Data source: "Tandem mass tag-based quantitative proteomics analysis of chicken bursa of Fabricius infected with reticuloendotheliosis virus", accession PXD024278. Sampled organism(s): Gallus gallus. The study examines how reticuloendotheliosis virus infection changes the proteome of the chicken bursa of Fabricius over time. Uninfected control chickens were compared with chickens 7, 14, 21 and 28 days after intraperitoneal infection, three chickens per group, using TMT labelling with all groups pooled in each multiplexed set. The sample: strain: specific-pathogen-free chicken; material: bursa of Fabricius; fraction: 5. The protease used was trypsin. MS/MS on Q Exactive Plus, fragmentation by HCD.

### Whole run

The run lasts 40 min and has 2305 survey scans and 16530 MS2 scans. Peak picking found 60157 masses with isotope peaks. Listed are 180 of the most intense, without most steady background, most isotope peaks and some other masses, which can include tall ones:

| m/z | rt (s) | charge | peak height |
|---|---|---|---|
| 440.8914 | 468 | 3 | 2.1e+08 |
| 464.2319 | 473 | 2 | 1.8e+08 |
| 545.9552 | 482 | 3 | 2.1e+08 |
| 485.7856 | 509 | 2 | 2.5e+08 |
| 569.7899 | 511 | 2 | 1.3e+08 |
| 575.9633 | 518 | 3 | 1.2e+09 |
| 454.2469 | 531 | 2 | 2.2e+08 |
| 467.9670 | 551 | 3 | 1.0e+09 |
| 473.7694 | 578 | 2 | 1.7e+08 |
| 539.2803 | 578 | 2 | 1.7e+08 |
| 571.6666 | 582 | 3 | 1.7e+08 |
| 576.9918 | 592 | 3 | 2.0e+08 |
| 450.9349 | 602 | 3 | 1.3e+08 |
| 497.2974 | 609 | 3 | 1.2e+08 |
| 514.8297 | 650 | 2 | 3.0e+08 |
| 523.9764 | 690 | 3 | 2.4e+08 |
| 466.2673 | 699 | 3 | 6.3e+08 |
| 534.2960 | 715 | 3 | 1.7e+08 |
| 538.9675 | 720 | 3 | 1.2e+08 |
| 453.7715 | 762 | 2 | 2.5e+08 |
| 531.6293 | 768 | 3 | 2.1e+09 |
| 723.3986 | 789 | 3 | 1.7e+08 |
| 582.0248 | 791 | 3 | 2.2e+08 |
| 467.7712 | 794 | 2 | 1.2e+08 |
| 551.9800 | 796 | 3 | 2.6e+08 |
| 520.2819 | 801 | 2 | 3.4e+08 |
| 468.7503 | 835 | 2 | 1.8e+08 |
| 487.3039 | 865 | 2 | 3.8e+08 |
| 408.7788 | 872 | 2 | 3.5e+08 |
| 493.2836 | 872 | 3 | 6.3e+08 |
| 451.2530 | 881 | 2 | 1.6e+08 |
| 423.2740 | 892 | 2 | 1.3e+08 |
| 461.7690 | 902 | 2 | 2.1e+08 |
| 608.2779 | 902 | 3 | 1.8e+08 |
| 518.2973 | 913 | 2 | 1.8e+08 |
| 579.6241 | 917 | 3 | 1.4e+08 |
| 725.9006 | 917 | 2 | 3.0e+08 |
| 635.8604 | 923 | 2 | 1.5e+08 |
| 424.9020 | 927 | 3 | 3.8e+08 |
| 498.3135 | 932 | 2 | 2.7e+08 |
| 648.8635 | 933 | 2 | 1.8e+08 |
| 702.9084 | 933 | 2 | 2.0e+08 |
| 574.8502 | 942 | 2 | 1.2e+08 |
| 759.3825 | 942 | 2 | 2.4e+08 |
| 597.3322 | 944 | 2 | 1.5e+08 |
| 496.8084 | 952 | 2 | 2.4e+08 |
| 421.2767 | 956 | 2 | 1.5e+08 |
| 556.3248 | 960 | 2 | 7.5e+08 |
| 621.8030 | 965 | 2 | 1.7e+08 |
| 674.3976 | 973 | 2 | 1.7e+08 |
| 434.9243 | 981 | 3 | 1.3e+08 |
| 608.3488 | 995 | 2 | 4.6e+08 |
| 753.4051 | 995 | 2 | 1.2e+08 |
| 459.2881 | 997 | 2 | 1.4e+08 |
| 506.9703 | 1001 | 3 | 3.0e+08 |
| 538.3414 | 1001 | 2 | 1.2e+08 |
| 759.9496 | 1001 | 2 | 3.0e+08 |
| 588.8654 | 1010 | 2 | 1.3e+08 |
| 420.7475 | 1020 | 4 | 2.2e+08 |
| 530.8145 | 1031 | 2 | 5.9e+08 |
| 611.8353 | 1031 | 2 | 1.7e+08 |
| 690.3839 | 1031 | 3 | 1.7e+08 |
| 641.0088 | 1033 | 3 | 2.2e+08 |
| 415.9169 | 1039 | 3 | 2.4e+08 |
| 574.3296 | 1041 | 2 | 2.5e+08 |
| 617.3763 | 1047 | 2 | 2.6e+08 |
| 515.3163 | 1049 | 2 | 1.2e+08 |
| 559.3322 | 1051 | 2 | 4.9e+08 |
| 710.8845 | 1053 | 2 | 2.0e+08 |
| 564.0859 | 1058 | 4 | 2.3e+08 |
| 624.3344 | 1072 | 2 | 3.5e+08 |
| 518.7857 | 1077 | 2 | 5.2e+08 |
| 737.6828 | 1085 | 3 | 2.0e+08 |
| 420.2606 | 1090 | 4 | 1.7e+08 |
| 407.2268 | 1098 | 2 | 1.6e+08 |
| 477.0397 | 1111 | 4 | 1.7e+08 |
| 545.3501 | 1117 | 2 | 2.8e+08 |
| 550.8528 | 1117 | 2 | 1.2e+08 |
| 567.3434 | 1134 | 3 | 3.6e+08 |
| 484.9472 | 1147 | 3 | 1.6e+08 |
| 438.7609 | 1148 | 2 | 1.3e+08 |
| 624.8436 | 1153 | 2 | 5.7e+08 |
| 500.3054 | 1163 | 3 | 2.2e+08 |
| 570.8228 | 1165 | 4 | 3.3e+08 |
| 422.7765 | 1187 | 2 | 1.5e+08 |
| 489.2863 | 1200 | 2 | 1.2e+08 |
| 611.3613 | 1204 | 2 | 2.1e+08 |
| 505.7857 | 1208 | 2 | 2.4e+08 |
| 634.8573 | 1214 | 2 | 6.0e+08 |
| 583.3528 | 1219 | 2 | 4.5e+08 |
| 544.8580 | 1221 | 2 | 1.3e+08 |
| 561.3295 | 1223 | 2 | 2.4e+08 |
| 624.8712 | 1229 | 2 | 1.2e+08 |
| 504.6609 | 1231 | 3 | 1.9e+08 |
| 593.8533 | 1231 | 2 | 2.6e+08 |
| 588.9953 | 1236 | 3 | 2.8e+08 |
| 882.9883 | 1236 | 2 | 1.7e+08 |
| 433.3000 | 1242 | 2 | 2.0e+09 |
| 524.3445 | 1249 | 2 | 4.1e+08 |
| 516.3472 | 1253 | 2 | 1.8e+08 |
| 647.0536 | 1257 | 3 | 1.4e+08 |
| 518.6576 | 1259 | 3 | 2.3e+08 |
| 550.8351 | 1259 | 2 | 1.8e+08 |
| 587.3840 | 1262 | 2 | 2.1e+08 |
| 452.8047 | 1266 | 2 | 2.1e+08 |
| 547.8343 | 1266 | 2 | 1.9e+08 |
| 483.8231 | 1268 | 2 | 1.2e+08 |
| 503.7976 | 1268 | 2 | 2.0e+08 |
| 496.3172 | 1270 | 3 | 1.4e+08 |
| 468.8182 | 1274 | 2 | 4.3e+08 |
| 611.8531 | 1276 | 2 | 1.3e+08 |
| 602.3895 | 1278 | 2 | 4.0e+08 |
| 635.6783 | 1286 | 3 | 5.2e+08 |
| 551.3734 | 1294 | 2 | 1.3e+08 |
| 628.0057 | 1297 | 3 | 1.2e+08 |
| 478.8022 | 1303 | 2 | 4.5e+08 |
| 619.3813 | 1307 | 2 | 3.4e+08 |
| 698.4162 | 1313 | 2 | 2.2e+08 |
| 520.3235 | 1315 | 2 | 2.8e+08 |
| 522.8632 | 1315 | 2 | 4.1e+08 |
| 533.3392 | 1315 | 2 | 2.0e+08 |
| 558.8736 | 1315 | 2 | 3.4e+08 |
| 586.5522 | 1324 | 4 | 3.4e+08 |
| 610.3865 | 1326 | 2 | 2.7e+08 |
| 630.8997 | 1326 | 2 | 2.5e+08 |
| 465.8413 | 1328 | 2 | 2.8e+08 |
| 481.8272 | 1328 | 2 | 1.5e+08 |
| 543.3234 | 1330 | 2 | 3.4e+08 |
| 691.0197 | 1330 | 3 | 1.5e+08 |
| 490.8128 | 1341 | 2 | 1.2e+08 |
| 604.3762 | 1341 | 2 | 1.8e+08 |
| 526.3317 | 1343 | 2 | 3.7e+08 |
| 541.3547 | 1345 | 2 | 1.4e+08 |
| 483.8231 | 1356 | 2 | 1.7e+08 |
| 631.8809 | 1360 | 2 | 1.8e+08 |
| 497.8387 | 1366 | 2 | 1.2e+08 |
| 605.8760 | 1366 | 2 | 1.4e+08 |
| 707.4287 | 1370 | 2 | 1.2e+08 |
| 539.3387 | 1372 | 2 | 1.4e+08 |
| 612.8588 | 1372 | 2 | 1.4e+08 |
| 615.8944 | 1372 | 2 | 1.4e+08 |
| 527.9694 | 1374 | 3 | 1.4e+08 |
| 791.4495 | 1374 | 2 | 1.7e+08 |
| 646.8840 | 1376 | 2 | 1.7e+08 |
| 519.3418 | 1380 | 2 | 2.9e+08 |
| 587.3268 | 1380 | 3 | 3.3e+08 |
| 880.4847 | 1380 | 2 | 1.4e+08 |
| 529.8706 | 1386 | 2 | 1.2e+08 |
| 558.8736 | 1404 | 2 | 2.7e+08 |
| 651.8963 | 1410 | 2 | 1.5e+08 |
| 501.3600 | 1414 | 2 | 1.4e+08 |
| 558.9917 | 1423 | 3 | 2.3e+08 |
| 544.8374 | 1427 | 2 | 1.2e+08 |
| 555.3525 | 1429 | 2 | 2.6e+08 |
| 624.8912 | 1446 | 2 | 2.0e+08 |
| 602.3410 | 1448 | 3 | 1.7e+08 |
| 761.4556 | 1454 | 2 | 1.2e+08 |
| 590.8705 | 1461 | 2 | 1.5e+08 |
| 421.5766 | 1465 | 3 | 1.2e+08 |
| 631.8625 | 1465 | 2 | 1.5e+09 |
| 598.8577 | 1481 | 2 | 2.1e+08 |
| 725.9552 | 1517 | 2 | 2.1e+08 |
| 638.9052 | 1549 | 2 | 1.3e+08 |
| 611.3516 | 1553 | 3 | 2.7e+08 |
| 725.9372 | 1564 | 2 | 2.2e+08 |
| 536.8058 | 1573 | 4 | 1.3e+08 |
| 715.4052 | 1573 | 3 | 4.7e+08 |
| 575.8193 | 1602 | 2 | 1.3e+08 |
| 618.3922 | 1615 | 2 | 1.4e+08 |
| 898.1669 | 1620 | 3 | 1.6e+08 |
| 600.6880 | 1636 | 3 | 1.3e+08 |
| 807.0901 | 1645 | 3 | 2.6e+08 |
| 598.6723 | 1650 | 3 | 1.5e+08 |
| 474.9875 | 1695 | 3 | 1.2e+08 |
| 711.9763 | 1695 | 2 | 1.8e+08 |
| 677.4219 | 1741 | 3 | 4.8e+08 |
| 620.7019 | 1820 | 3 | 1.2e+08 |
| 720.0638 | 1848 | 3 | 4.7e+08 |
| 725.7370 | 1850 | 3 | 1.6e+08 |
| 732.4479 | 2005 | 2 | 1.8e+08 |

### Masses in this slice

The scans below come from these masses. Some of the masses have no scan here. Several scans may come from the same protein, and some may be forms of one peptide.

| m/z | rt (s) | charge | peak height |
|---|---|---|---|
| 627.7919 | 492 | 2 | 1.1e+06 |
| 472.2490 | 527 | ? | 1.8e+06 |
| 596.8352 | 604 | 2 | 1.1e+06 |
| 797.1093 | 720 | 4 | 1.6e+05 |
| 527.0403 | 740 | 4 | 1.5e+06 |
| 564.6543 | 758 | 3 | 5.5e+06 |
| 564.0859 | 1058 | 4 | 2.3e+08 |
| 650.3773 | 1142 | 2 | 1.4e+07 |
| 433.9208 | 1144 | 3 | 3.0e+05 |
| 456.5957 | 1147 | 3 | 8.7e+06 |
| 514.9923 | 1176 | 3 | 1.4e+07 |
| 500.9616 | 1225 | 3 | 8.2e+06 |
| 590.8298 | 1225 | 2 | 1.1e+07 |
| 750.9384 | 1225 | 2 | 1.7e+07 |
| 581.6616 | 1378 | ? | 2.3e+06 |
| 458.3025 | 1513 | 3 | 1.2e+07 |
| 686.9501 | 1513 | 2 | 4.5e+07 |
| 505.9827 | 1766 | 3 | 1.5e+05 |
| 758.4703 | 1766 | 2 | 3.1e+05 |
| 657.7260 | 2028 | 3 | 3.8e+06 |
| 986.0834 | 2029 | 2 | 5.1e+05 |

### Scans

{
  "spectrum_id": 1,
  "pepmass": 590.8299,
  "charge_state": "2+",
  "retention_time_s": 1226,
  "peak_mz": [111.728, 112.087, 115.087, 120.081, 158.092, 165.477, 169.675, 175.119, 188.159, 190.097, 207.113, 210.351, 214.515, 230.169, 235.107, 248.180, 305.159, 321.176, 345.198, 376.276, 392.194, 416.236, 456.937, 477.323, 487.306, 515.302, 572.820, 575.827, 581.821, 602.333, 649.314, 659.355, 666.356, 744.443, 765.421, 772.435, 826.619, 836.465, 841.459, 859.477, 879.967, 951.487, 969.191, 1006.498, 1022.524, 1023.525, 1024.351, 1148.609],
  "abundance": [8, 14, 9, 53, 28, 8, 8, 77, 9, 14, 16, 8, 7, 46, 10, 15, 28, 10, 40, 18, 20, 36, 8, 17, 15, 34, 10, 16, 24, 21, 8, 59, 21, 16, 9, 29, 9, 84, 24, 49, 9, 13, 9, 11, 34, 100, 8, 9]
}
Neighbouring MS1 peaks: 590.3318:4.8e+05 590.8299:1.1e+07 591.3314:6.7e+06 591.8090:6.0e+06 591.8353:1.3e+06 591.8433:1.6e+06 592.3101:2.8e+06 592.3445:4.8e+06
Interpreted peaks: 112.087 imm R-NH3, 120.081 imm F, 158.092 y(1)-NH3, 175.119 y(1), 207.113 internal-SF-CO, 230.169 cleaved tag, 235.107 internal-SF, 305.159 y(2)-NH3, 345.198 b(1), 392.194 y(3)-NH3, 416.236 b(2), 487.306 a(3), 515.302 b(3), 581.821 p-H2O 2+, 602.333 b(4), 659.355 b(5), 666.356 y(6), 744.443 a(6), 765.421 y(7), 772.435 b(6), 836.465 y(8), 841.459 b(7)-H2O, 859.477 b(7)
Ranking:
1) [TMT6plex]-DAVSGLSFR [firm, 99%]

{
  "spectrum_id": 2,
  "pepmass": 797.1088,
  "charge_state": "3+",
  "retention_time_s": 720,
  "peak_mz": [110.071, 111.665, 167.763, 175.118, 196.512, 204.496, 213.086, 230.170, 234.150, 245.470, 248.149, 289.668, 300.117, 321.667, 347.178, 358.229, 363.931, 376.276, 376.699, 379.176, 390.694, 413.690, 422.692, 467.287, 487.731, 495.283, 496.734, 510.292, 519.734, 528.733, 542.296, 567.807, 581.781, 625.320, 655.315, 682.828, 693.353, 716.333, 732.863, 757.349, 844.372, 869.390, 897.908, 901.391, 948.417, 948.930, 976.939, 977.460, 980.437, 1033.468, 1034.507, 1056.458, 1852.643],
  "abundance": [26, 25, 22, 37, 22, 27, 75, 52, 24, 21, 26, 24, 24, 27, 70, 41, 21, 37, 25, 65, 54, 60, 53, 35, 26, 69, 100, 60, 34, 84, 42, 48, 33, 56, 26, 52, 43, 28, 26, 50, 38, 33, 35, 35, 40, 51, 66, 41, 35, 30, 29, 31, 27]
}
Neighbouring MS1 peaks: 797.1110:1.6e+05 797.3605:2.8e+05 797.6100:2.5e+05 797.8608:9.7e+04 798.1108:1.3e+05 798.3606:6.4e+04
Interpreted peaks: -
Ranking: not identified

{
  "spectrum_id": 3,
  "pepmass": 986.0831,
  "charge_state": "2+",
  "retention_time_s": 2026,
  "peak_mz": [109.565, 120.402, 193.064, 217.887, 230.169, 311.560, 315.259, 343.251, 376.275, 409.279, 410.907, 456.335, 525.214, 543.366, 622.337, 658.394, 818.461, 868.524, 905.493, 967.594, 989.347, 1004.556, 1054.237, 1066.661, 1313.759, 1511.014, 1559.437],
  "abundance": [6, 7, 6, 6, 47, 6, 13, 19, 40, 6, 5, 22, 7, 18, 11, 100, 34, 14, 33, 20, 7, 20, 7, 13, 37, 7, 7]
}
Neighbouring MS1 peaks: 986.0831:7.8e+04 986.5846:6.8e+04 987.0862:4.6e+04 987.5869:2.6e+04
Interpreted peaks: 230.169 cleaved tag, 315.259 a(1), 343.251 b(1), 376.275 y(1), 409.279 internal-PLVV, 456.335 b(2), 543.366 b(3), 622.337 y(3), 658.394 b(4), 818.461 y(5), 868.524 b(6), 905.493 y(6), 967.594 b(7), 1004.556 y(7), 1066.661 b(8), 1313.759 y(10)
Ranking:
1) [TMT6plex]-LLSDPLVVSPVMDK[TMT6plex] [firm, 99%]

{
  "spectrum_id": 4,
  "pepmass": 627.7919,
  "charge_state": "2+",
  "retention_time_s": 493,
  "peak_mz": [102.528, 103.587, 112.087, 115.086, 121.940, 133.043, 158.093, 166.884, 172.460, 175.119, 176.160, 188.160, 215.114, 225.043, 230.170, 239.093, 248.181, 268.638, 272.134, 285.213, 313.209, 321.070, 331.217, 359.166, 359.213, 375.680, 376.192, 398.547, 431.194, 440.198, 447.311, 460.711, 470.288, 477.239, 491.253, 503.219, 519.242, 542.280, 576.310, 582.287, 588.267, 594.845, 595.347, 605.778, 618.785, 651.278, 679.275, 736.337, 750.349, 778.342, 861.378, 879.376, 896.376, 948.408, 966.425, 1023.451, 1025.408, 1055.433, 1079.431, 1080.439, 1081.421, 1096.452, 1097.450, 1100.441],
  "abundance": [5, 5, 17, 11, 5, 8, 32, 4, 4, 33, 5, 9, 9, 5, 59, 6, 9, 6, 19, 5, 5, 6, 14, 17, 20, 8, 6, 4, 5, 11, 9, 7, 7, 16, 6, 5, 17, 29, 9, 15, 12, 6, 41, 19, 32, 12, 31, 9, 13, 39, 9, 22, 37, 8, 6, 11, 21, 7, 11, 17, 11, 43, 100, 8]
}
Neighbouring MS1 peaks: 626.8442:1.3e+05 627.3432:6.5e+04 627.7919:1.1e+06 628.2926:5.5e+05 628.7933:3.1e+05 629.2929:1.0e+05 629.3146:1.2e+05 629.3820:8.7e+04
Interpreted peaks: 112.087 imm R-NH3, 133.043 imm C(cam), 158.093 y(1)-NH3, 175.119 y(1), 215.114 y(2)-NH3, 230.170 cleaved tag, 272.134 y(3)-NH3, 321.070 internal-C[Carbamidomethyl]C[Carbamidomethyl], 331.217 a(1), 359.166 y(4)-NH3, 359.213 b(1), 376.192 y(4), 477.239 y(5), 491.253 a(2), 519.242 b(2), 576.310 y(6), 618.785 p-H2O 2+, 651.278 a(3), 679.275 b(3), 736.337 y(7), 750.349 a(4), 778.342 b(4), 861.378 b(5)-H2O, 879.376 b(5), 896.376 y(8), 948.408 b(6)-H2O, 966.425 b(6), 1023.451 b(7)
Ranking:
1) [TMT6plex]-EC[Carbamidomethyl]C[Carbamidomethyl]VTSGGR [firm, 99%]

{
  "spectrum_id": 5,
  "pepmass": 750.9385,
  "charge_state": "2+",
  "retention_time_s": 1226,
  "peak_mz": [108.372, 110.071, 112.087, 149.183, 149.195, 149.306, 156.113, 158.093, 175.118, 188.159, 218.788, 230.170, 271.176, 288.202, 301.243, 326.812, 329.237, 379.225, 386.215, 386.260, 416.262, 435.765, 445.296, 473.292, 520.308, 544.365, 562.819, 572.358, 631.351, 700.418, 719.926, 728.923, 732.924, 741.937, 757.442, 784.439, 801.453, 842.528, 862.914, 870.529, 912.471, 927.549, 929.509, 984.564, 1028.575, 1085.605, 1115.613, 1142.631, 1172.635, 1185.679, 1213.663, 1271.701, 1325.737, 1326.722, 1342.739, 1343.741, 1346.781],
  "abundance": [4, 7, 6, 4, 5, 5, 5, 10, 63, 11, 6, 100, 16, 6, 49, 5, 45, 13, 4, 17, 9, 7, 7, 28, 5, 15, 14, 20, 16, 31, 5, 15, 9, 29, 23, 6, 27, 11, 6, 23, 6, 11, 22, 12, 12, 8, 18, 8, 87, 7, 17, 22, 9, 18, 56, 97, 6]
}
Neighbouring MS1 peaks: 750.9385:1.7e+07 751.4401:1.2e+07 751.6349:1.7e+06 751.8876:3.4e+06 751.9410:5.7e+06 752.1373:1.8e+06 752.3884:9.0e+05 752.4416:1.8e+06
Interpreted peaks: 112.087 imm R-NH3, 158.093 y(1)-NH3, 175.118 y(1), 230.170 cleaved tag, 271.176 y(2)-NH3, 288.202 y(2), 301.243 a(1), 329.237 b(1), 386.260 b(2), 416.262 y(4), 445.296 a(3), 473.292 b(3), 544.365 a(4), 572.358 b(4), 631.351 y(7), 700.418 b(5), 741.937 p-H2O 2+, 757.442 b(6), 784.439 y(9)-NH3, 801.453 y(9), 842.528 a(7), 870.529 b(7), 927.549 b(8), 929.509 y(10), 984.564 b(9), 1028.575 y(11), 1085.605 b(10), 1115.613 y(12), 1142.631 b(11), 1172.635 y(13), 1185.679 a(12), 1213.663 b(12)
Ranking:
1) [TMT6plex]-VGSVQGLGGTGALR [firm, 99%]

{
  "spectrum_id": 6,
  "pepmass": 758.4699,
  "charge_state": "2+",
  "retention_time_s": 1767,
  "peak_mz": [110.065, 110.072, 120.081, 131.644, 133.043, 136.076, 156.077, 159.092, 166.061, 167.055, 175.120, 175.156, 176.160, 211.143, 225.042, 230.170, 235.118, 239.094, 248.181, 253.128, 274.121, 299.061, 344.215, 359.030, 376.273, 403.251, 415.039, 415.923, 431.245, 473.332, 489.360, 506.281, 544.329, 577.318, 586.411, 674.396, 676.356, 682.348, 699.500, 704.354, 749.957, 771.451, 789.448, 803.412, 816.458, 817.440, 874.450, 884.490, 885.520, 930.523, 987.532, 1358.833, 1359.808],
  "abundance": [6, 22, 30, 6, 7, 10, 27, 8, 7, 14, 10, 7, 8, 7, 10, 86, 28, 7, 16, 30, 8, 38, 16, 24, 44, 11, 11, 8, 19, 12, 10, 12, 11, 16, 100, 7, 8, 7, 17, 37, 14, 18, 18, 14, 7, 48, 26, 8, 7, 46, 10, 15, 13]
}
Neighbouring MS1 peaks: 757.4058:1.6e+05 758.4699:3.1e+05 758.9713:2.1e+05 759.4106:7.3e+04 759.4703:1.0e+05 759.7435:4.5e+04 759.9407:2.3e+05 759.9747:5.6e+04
Interpreted peaks: 133.043 imm C(cam), 230.170 cleaved tag, 344.215 b(1), 376.273 y(1), 403.251 a(2), 431.245 b(2), 489.360 y(2), 544.329 b(3), 586.411 y(3), 699.500 y(4), 704.354 b(4), 749.957 p-NH3 2+, 789.448 a(5), 817.440 b(5), 930.523 b(6)
Ranking:
1) [TMT6plex]-NSIC[Carbamidomethyl]IIPLK[TMT6plex] [firm, 99%]

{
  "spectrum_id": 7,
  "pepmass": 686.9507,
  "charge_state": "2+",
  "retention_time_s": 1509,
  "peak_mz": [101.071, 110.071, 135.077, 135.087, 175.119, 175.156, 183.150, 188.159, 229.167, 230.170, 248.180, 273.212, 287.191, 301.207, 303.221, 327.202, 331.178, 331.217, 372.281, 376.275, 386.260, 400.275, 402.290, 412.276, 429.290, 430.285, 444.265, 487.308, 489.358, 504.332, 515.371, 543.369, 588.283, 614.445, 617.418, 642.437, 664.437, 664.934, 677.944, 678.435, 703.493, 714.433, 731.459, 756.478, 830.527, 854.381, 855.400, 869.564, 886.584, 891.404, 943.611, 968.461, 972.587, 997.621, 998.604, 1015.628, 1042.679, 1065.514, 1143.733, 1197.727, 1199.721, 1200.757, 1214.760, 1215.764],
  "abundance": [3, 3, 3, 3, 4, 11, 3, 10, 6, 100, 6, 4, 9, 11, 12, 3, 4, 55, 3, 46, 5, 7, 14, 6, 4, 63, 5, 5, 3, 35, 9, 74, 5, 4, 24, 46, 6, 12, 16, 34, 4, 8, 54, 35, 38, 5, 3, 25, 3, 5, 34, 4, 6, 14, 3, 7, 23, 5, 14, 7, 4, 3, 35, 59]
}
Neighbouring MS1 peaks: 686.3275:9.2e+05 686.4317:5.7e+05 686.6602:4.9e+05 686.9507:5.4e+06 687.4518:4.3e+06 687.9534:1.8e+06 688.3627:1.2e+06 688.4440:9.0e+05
Interpreted peaks: 101.071 imm Q, 230.170 cleaved tag, 303.221 a(1), 327.202 internal-LVN, 331.217 b(1), 376.275 y(1), 402.290 a(2), 412.276 b(2)-H2O, 430.285 b(2), 487.308 y(2)-NH3, 504.332 y(2), 515.371 a(3), 543.369 b(3), 614.445 a(4), 617.418 y(3), 642.437 b(4), 677.944 p-H2O 2+, 678.435 p-NH3 2+, 714.433 y(4)-NH3, 731.459 y(4), 756.478 b(5), 830.527 y(5), 869.564 b(6), 943.611 y(6), 997.621 b(7), 1042.679 y(7)
Ranking:
1) [TMT6plex]-TVLVNLQK[TMT6plex] [firm, 99%]

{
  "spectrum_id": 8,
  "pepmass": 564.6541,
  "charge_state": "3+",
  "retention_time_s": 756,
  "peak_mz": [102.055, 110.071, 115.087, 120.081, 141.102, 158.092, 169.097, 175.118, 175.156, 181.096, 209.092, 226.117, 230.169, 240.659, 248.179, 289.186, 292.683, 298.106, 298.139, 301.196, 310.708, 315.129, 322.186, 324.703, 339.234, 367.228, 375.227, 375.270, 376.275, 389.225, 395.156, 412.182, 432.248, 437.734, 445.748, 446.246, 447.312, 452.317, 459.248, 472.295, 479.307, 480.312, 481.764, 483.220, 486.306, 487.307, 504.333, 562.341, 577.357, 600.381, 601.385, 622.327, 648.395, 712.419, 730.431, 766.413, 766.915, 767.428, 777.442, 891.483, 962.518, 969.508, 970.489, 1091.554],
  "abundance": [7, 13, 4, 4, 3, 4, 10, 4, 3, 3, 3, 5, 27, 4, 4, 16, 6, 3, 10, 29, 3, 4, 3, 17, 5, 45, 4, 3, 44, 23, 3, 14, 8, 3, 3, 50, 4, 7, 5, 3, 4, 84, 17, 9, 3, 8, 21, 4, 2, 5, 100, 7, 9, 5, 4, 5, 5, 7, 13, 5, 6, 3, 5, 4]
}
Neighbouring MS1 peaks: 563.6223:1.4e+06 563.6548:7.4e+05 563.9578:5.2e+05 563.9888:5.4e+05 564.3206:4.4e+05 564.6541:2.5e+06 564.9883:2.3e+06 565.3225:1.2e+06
Interpreted peaks: 102.055 imm E, 110.071 imm H, 141.102 internal-PA-CO, 169.097 internal-PA, 226.117 internal-PQ, 230.169 cleaved tag, 240.659 b(2) 2+, 289.186 b(3) 2+, 292.683 y(3)-NH3 2+, 298.139 internal-PAE, 301.196 y(3) 2+, 315.129 internal-AEN, 324.703 b(4) 2+, 339.234 a(1), 367.228 b(1), 376.275 y(1), 389.225 b(5) 2+, 412.182 internal-PAEN, 437.734 b(6)-NH3 2+, 446.246 b(6) 2+, 452.317 a(2), 480.312 b(2), 481.764 b(7) 2+, 483.220 internal-PAENA, 487.307 y(2)-NH3, 504.333 y(2), 601.385 y(3), 648.395 b(4), 712.419 y(4)-H2O, 730.431 y(4), 777.442 b(5), 891.483 b(6), 962.518 b(7)
Ranking:
1) [TMT6plex]-HIPAENAEPQK[TMT6plex] [firm, 99%]

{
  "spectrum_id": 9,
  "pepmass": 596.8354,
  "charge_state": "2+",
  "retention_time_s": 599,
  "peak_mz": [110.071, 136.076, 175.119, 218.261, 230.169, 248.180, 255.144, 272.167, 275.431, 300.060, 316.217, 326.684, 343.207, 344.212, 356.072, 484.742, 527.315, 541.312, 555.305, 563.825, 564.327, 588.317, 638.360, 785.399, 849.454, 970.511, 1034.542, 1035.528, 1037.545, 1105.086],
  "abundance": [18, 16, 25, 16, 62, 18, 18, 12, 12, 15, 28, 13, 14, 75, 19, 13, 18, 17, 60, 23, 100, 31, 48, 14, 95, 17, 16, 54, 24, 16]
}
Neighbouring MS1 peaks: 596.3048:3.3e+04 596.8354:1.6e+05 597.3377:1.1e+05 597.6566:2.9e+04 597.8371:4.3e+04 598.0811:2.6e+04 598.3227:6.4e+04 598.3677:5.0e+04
Interpreted peaks: 175.119 y(1), 230.169 cleaved tag, 255.144 y(2)-NH3, 272.167 y(2), 316.217 a(1), 343.207 y(3), 344.212 b(1), 527.315 a(3), 541.312 y(5), 555.305 b(3), 588.317 p-NH3 2+, 638.360 y(6), 849.454 y(8)
Ranking:
1) [TMT6plex]-NPNPPTAPR [firm, 99%]

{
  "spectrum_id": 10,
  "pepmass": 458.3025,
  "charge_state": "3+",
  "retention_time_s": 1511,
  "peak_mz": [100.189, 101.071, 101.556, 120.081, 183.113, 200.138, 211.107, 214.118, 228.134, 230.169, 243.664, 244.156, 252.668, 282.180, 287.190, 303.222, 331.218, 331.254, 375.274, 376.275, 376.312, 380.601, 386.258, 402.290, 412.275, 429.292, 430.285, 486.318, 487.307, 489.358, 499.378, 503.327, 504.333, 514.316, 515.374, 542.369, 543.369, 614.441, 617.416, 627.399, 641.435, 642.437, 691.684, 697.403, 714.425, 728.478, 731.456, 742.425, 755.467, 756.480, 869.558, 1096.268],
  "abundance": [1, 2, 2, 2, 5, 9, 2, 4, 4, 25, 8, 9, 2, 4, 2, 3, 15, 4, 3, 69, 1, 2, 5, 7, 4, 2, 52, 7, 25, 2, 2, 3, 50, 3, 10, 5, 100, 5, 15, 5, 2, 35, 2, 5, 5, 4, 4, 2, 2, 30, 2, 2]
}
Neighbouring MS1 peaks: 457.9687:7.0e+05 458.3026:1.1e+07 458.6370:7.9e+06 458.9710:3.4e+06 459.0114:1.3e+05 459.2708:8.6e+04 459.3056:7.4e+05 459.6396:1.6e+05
Same neutral mass as scan 7, at another charge and at about the same time. Shared peaks include scan 7's b(3), b(4), b(5), b(6), y(1), y(2), y(3) and y(4).
Interpreted peaks: 101.071 imm Q, 200.138 internal-NL-CO, 214.118 internal-VN, 228.134 internal-NL, 230.169 cleaved tag, 244.156 y(2)-NH3 2+, 252.668 y(2) 2+, 303.222 a(1), 331.218 b(1), 376.275 y(1), 402.290 a(2), 412.275 b(2)-H2O, 430.285 b(2), 486.318 y(2)-H2O, 487.307 y(2)-NH3, 504.333 y(2), 515.374 a(3), 543.369 b(3), 614.441 a(4), 617.416 y(3), 642.437 b(4), 731.456 y(4), 756.480 b(5), 869.558 b(6)
Ranking:
1) [TMT6plex]-TVLVNLQK[TMT6plex] [firm, 99%]

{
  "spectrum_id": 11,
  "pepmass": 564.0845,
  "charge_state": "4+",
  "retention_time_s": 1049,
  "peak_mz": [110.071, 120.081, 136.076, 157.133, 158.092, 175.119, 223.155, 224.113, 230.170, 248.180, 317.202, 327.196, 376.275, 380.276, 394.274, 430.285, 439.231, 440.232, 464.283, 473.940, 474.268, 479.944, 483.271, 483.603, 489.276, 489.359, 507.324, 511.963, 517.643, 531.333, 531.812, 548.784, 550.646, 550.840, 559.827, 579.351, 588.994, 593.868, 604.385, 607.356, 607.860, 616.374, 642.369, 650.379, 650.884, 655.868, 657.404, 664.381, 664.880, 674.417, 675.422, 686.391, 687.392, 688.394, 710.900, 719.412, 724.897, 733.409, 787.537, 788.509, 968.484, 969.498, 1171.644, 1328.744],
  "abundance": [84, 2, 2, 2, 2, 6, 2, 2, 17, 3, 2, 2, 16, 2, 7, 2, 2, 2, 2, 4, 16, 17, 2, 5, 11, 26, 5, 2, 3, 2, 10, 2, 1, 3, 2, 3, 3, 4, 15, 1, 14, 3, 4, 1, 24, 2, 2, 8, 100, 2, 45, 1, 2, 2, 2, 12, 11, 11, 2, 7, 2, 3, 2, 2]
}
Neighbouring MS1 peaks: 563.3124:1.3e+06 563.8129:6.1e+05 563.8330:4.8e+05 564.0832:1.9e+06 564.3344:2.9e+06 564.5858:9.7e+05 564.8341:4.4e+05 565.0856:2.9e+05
Interpreted peaks: 110.071 imm H, 230.170 cleaved tag, 317.202 b(1), 376.275 y(1), 394.274 b(3) 2+, 430.285 b(2), 489.276 b(10) 3+, 489.359 y(2), 507.324 b(5) 2+, 550.646 b(12) 3+, 550.840 b(6) 2+, 559.827 p-NH3 4+, 579.351 b(7) 2+, 588.994 b(13) 3+, 604.385 y(3), 607.860 b(8) 2+, 655.868 b(9)-H2O 2+, 657.404 y(4)-H2O, 664.880 b(9) 2+, 675.422 y(4), 724.897 b(10)-NH3 2+, 733.409 b(10) 2+, 787.537 b(3), 788.509 y(5), 1328.744 b(9)
Ranking:
1) [TMT6plex]-SLK[TMT6plex]PESGGNHIADLK[TMT6plex] [firm, 99%]

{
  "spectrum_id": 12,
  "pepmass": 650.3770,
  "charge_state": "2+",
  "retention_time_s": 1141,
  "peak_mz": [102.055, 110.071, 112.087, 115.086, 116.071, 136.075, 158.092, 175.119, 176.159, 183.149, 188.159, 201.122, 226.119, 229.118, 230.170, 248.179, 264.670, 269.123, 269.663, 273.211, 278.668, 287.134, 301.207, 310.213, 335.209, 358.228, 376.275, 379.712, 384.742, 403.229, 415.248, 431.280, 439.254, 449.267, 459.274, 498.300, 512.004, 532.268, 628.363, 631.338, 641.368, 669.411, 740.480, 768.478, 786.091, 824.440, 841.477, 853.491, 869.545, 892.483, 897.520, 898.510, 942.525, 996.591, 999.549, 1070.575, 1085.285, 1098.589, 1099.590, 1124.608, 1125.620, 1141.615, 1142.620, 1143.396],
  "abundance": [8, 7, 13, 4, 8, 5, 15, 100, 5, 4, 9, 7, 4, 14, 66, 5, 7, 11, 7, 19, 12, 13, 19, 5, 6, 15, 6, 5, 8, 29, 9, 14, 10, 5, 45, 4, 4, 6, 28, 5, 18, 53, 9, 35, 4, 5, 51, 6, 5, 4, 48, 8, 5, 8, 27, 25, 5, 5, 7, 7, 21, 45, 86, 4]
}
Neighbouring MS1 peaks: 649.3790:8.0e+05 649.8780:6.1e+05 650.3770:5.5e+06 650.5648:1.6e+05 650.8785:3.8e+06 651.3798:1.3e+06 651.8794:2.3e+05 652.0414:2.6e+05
Interpreted peaks: 102.055 imm E, 112.087 imm R-NH3, 158.092 y(1)-NH3, 175.119 y(1), 201.122 internal-VE-CO, 229.118 internal-VE, 230.170 cleaved tag, 273.211 a(1), 287.134 y(2)-NH3, 301.207 b(1), 310.213 internal-PLV, 358.228 b(2), 403.229 y(3), 431.280 a(3), 439.254 internal-PLVE, 459.274 b(3), 532.268 y(4), 631.338 y(5), 641.368 p-H2O 2+, 669.411 b(5), 740.480 a(6), 768.478 b(6), 824.440 y(7)-NH3, 841.477 y(7), 897.520 b(7), 942.525 y(8), 996.591 b(8), 999.549 y(9), 1125.620 b(9)
Ranking:
1) [TMT6plex]-AGTPLVEVER [firm, 99%]

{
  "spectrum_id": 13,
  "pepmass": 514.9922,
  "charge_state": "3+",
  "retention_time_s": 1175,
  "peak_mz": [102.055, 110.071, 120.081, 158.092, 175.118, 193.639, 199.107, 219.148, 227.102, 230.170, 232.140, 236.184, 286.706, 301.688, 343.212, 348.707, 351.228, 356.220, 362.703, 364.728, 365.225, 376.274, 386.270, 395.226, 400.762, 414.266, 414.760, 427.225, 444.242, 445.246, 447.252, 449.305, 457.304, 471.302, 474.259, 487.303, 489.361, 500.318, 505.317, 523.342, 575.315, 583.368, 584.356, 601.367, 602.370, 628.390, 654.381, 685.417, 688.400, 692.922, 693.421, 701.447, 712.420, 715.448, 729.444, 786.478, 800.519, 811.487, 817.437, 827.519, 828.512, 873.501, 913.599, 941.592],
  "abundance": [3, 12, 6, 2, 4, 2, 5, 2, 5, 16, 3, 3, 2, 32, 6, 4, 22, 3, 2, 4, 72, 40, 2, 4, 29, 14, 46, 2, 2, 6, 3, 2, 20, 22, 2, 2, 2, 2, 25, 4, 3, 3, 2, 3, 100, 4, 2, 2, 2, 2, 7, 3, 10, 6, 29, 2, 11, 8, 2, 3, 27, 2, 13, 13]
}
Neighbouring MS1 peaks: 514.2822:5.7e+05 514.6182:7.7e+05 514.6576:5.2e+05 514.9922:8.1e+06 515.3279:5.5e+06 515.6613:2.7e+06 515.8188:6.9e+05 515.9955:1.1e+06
Interpreted peaks: 102.055 imm E, 193.639 b(1) 2+, 199.107 internal-PE-CO, 227.102 internal-PE, 230.170 cleaved tag, 301.688 y(3) 2+, 356.220 b(4)-H2O 2+, 365.225 b(4) 2+, 376.274 y(1), 386.270 b(1), 414.760 b(5) 2+, 471.302 b(6) 2+, 487.303 y(2)-H2O, 505.317 y(2), 584.356 y(3)-H2O, 602.370 y(3), 701.447 a(4), 712.420 b(4)-NH3, 715.448 y(4), 729.444 b(4), 800.519 a(5), 811.487 b(5)-NH3, 828.512 b(5), 913.599 a(6), 941.592 b(6)
Ranking:
1) [TMT6plex]-RITEVIPEK[TMT6plex] [firm, 99%]

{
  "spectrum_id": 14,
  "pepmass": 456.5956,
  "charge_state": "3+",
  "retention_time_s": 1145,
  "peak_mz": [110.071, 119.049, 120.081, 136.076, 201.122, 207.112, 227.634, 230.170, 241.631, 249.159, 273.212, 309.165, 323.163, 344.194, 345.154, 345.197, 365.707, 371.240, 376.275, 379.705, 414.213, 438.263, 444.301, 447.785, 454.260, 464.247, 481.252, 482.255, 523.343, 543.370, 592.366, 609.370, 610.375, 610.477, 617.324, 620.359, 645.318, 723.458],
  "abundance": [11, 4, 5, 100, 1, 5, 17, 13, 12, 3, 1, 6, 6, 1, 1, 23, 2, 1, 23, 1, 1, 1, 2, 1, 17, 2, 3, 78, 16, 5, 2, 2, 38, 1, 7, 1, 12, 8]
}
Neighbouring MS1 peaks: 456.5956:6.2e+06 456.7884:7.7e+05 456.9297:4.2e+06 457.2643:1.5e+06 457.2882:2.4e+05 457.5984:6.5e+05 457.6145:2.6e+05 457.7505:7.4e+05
Interpreted peaks: 110.071 imm H, 120.081 imm F, 136.076 imm Y, 201.122 internal-LS, 230.170 cleaved tag, 241.631 b(2) 2+, 323.163 b(3) 2+, 345.197 b(1), 376.275 y(1), 379.705 b(4) 2+, 414.213 b(5)-H2O 2+, 454.260 a(2), 464.247 b(2)-H2O, 482.255 b(2), 523.343 y(2), 592.366 y(3)-H2O, 610.375 y(3), 617.324 a(3), 645.318 b(3), 723.458 y(4)
Ranking:
1) [TMT6plex]-DHYLSFK[TMT6plex] [firm, 99%]

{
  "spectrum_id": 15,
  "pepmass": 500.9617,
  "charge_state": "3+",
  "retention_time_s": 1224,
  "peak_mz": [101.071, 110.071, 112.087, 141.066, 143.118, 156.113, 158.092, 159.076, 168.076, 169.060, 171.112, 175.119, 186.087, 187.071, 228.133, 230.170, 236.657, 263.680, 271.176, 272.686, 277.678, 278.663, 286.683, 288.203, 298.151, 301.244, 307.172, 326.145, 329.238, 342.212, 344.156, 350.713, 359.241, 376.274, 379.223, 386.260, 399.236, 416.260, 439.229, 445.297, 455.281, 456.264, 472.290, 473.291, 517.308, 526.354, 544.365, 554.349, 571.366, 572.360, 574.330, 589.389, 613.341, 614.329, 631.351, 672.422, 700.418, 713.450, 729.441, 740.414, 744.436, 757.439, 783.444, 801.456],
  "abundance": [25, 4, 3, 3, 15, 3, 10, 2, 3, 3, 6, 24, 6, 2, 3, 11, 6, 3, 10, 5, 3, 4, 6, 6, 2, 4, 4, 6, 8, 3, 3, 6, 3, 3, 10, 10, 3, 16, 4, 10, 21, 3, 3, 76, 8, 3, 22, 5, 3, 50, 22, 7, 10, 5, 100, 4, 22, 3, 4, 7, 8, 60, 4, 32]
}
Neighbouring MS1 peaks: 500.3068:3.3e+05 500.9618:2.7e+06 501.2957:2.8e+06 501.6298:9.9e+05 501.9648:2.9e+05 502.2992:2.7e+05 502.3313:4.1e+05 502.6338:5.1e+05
Same neutral mass as scan 5, in a different charge state and at about the same time. Shared peaks include that scan's b(4), b(5), b(6), y(1), y(2), y(4), y(7) and y(9).
Interpreted peaks: 101.071 imm Q, 112.087 imm R-NH3, 141.066 internal-GT-H2O, 143.118 internal-GL-CO, 158.092 y(1)-NH3, 159.076 internal-GT, 171.112 internal-GL, 175.119 y(1), 186.087 internal-QG, 228.133 internal-VQ, 230.170 cleaved tag, 271.176 y(2)-NH3, 278.663 y(6)-H2O 2+, 288.203 y(2), 301.244 a(1), 307.172 y(7)-H2O 2+, 329.238 b(1), 342.212 y(3)-NH3, 359.241 y(3), 386.260 b(2), 399.236 y(4)-NH3, 416.260 y(4), 445.297 a(3), 455.281 b(3)-H2O, 473.291 b(3), 517.308 y(5), 544.365 a(4), 554.349 b(4)-H2O, 572.360 b(4), 574.330 y(6), 613.341 y(7)-H2O, 614.329 y(7)-NH3, 631.351 y(7), 672.422 a(5), 700.418 b(5), 729.441 a(6), 740.414 b(6)-NH3, 744.436 y(8), 757.439 b(6), 783.444 y(9)-H2O, 801.456 y(9)
Ranking:
1) [TMT6plex]-VGSVQGLGGTGALR [firm, 99%]

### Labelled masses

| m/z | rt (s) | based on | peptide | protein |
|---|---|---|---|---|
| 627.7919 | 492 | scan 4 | [TMT6plex]-EC[Carbamidomethyl]C[Carbamidomethyl]VTSGGR | RRP9 |
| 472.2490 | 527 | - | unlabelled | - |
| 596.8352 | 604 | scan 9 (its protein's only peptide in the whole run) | [TMT6plex]-NPNPPTAPR | KAT2A (rests on one peptide) |
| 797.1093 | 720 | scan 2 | unlabelled | - |
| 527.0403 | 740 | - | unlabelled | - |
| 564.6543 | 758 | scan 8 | [TMT6plex]-HIPAENAEPQK[TMT6plex] | SON |
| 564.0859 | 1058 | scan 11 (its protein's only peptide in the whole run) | [TMT6plex]-SLK[TMT6plex]PESGGNHIADLK[TMT6plex] | JAK1 (rests on one peptide) |
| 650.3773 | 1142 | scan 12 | [TMT6plex]-AGTPLVEVER | SERPINC1 |
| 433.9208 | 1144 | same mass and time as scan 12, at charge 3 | [TMT6plex]-AGTPLVEVER | SERPINC1 |
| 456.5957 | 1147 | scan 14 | [TMT6plex]-DHYLSFK[TMT6plex] | SON |
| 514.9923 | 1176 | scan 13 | [TMT6plex]-RITEVIPEK[TMT6plex] | SERPINC1 |
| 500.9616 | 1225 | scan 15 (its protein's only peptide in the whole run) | [TMT6plex]-VGSVQGLGGTGALR | GOT1 (rests on one peptide) |
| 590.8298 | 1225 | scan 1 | [TMT6plex]-DAVSGLSFR | RRP9 |
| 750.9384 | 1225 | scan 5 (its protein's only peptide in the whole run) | [TMT6plex]-VGSVQGLGGTGALR | GOT1 (rests on one peptide) |
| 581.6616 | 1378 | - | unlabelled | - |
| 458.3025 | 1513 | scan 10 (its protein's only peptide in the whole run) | [TMT6plex]-TVLVNLQK[TMT6plex] | CTSC (rests on one peptide) |
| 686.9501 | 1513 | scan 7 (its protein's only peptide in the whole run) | [TMT6plex]-TVLVNLQK[TMT6plex] | CTSC (rests on one peptide) |
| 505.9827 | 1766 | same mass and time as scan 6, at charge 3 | [TMT6plex]-NSIC[Carbamidomethyl]IIPLK[TMT6plex] | RRP9 |
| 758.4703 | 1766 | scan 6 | [TMT6plex]-NSIC[Carbamidomethyl]IIPLK[TMT6plex] | RRP9 |
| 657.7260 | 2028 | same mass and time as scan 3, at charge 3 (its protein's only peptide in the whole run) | [TMT6plex]-LLSDPLVVSPVMDK[TMT6plex] | GGT5 (rests on one peptide) |
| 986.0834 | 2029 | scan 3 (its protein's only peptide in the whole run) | [TMT6plex]-LLSDPLVVSPVMDK[TMT6plex] | GGT5 (rests on one peptide) |

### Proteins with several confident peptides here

- Scans 1, 4 and 6: 3 peptides of U3 small nucleolar RNA-interacting protein 2 (RRP9, A0A8V1AIT4). These scans cover residues 241-249, 294-302 and 457-465 of its 479 residues.
- Scans 8 and 14: 2 peptides of SON DNA and RNA binding protein (SON, A0A8V0YE42). These scans cover residues 666-676 and 1312-1318 of its 2489 residues.
- Scans 12 and 13: 2 peptides of Antithrombin-III (SERPINC1, A0A8V0YCY1). These scans cover residues 218-226 and 310-319 of its 473 residues.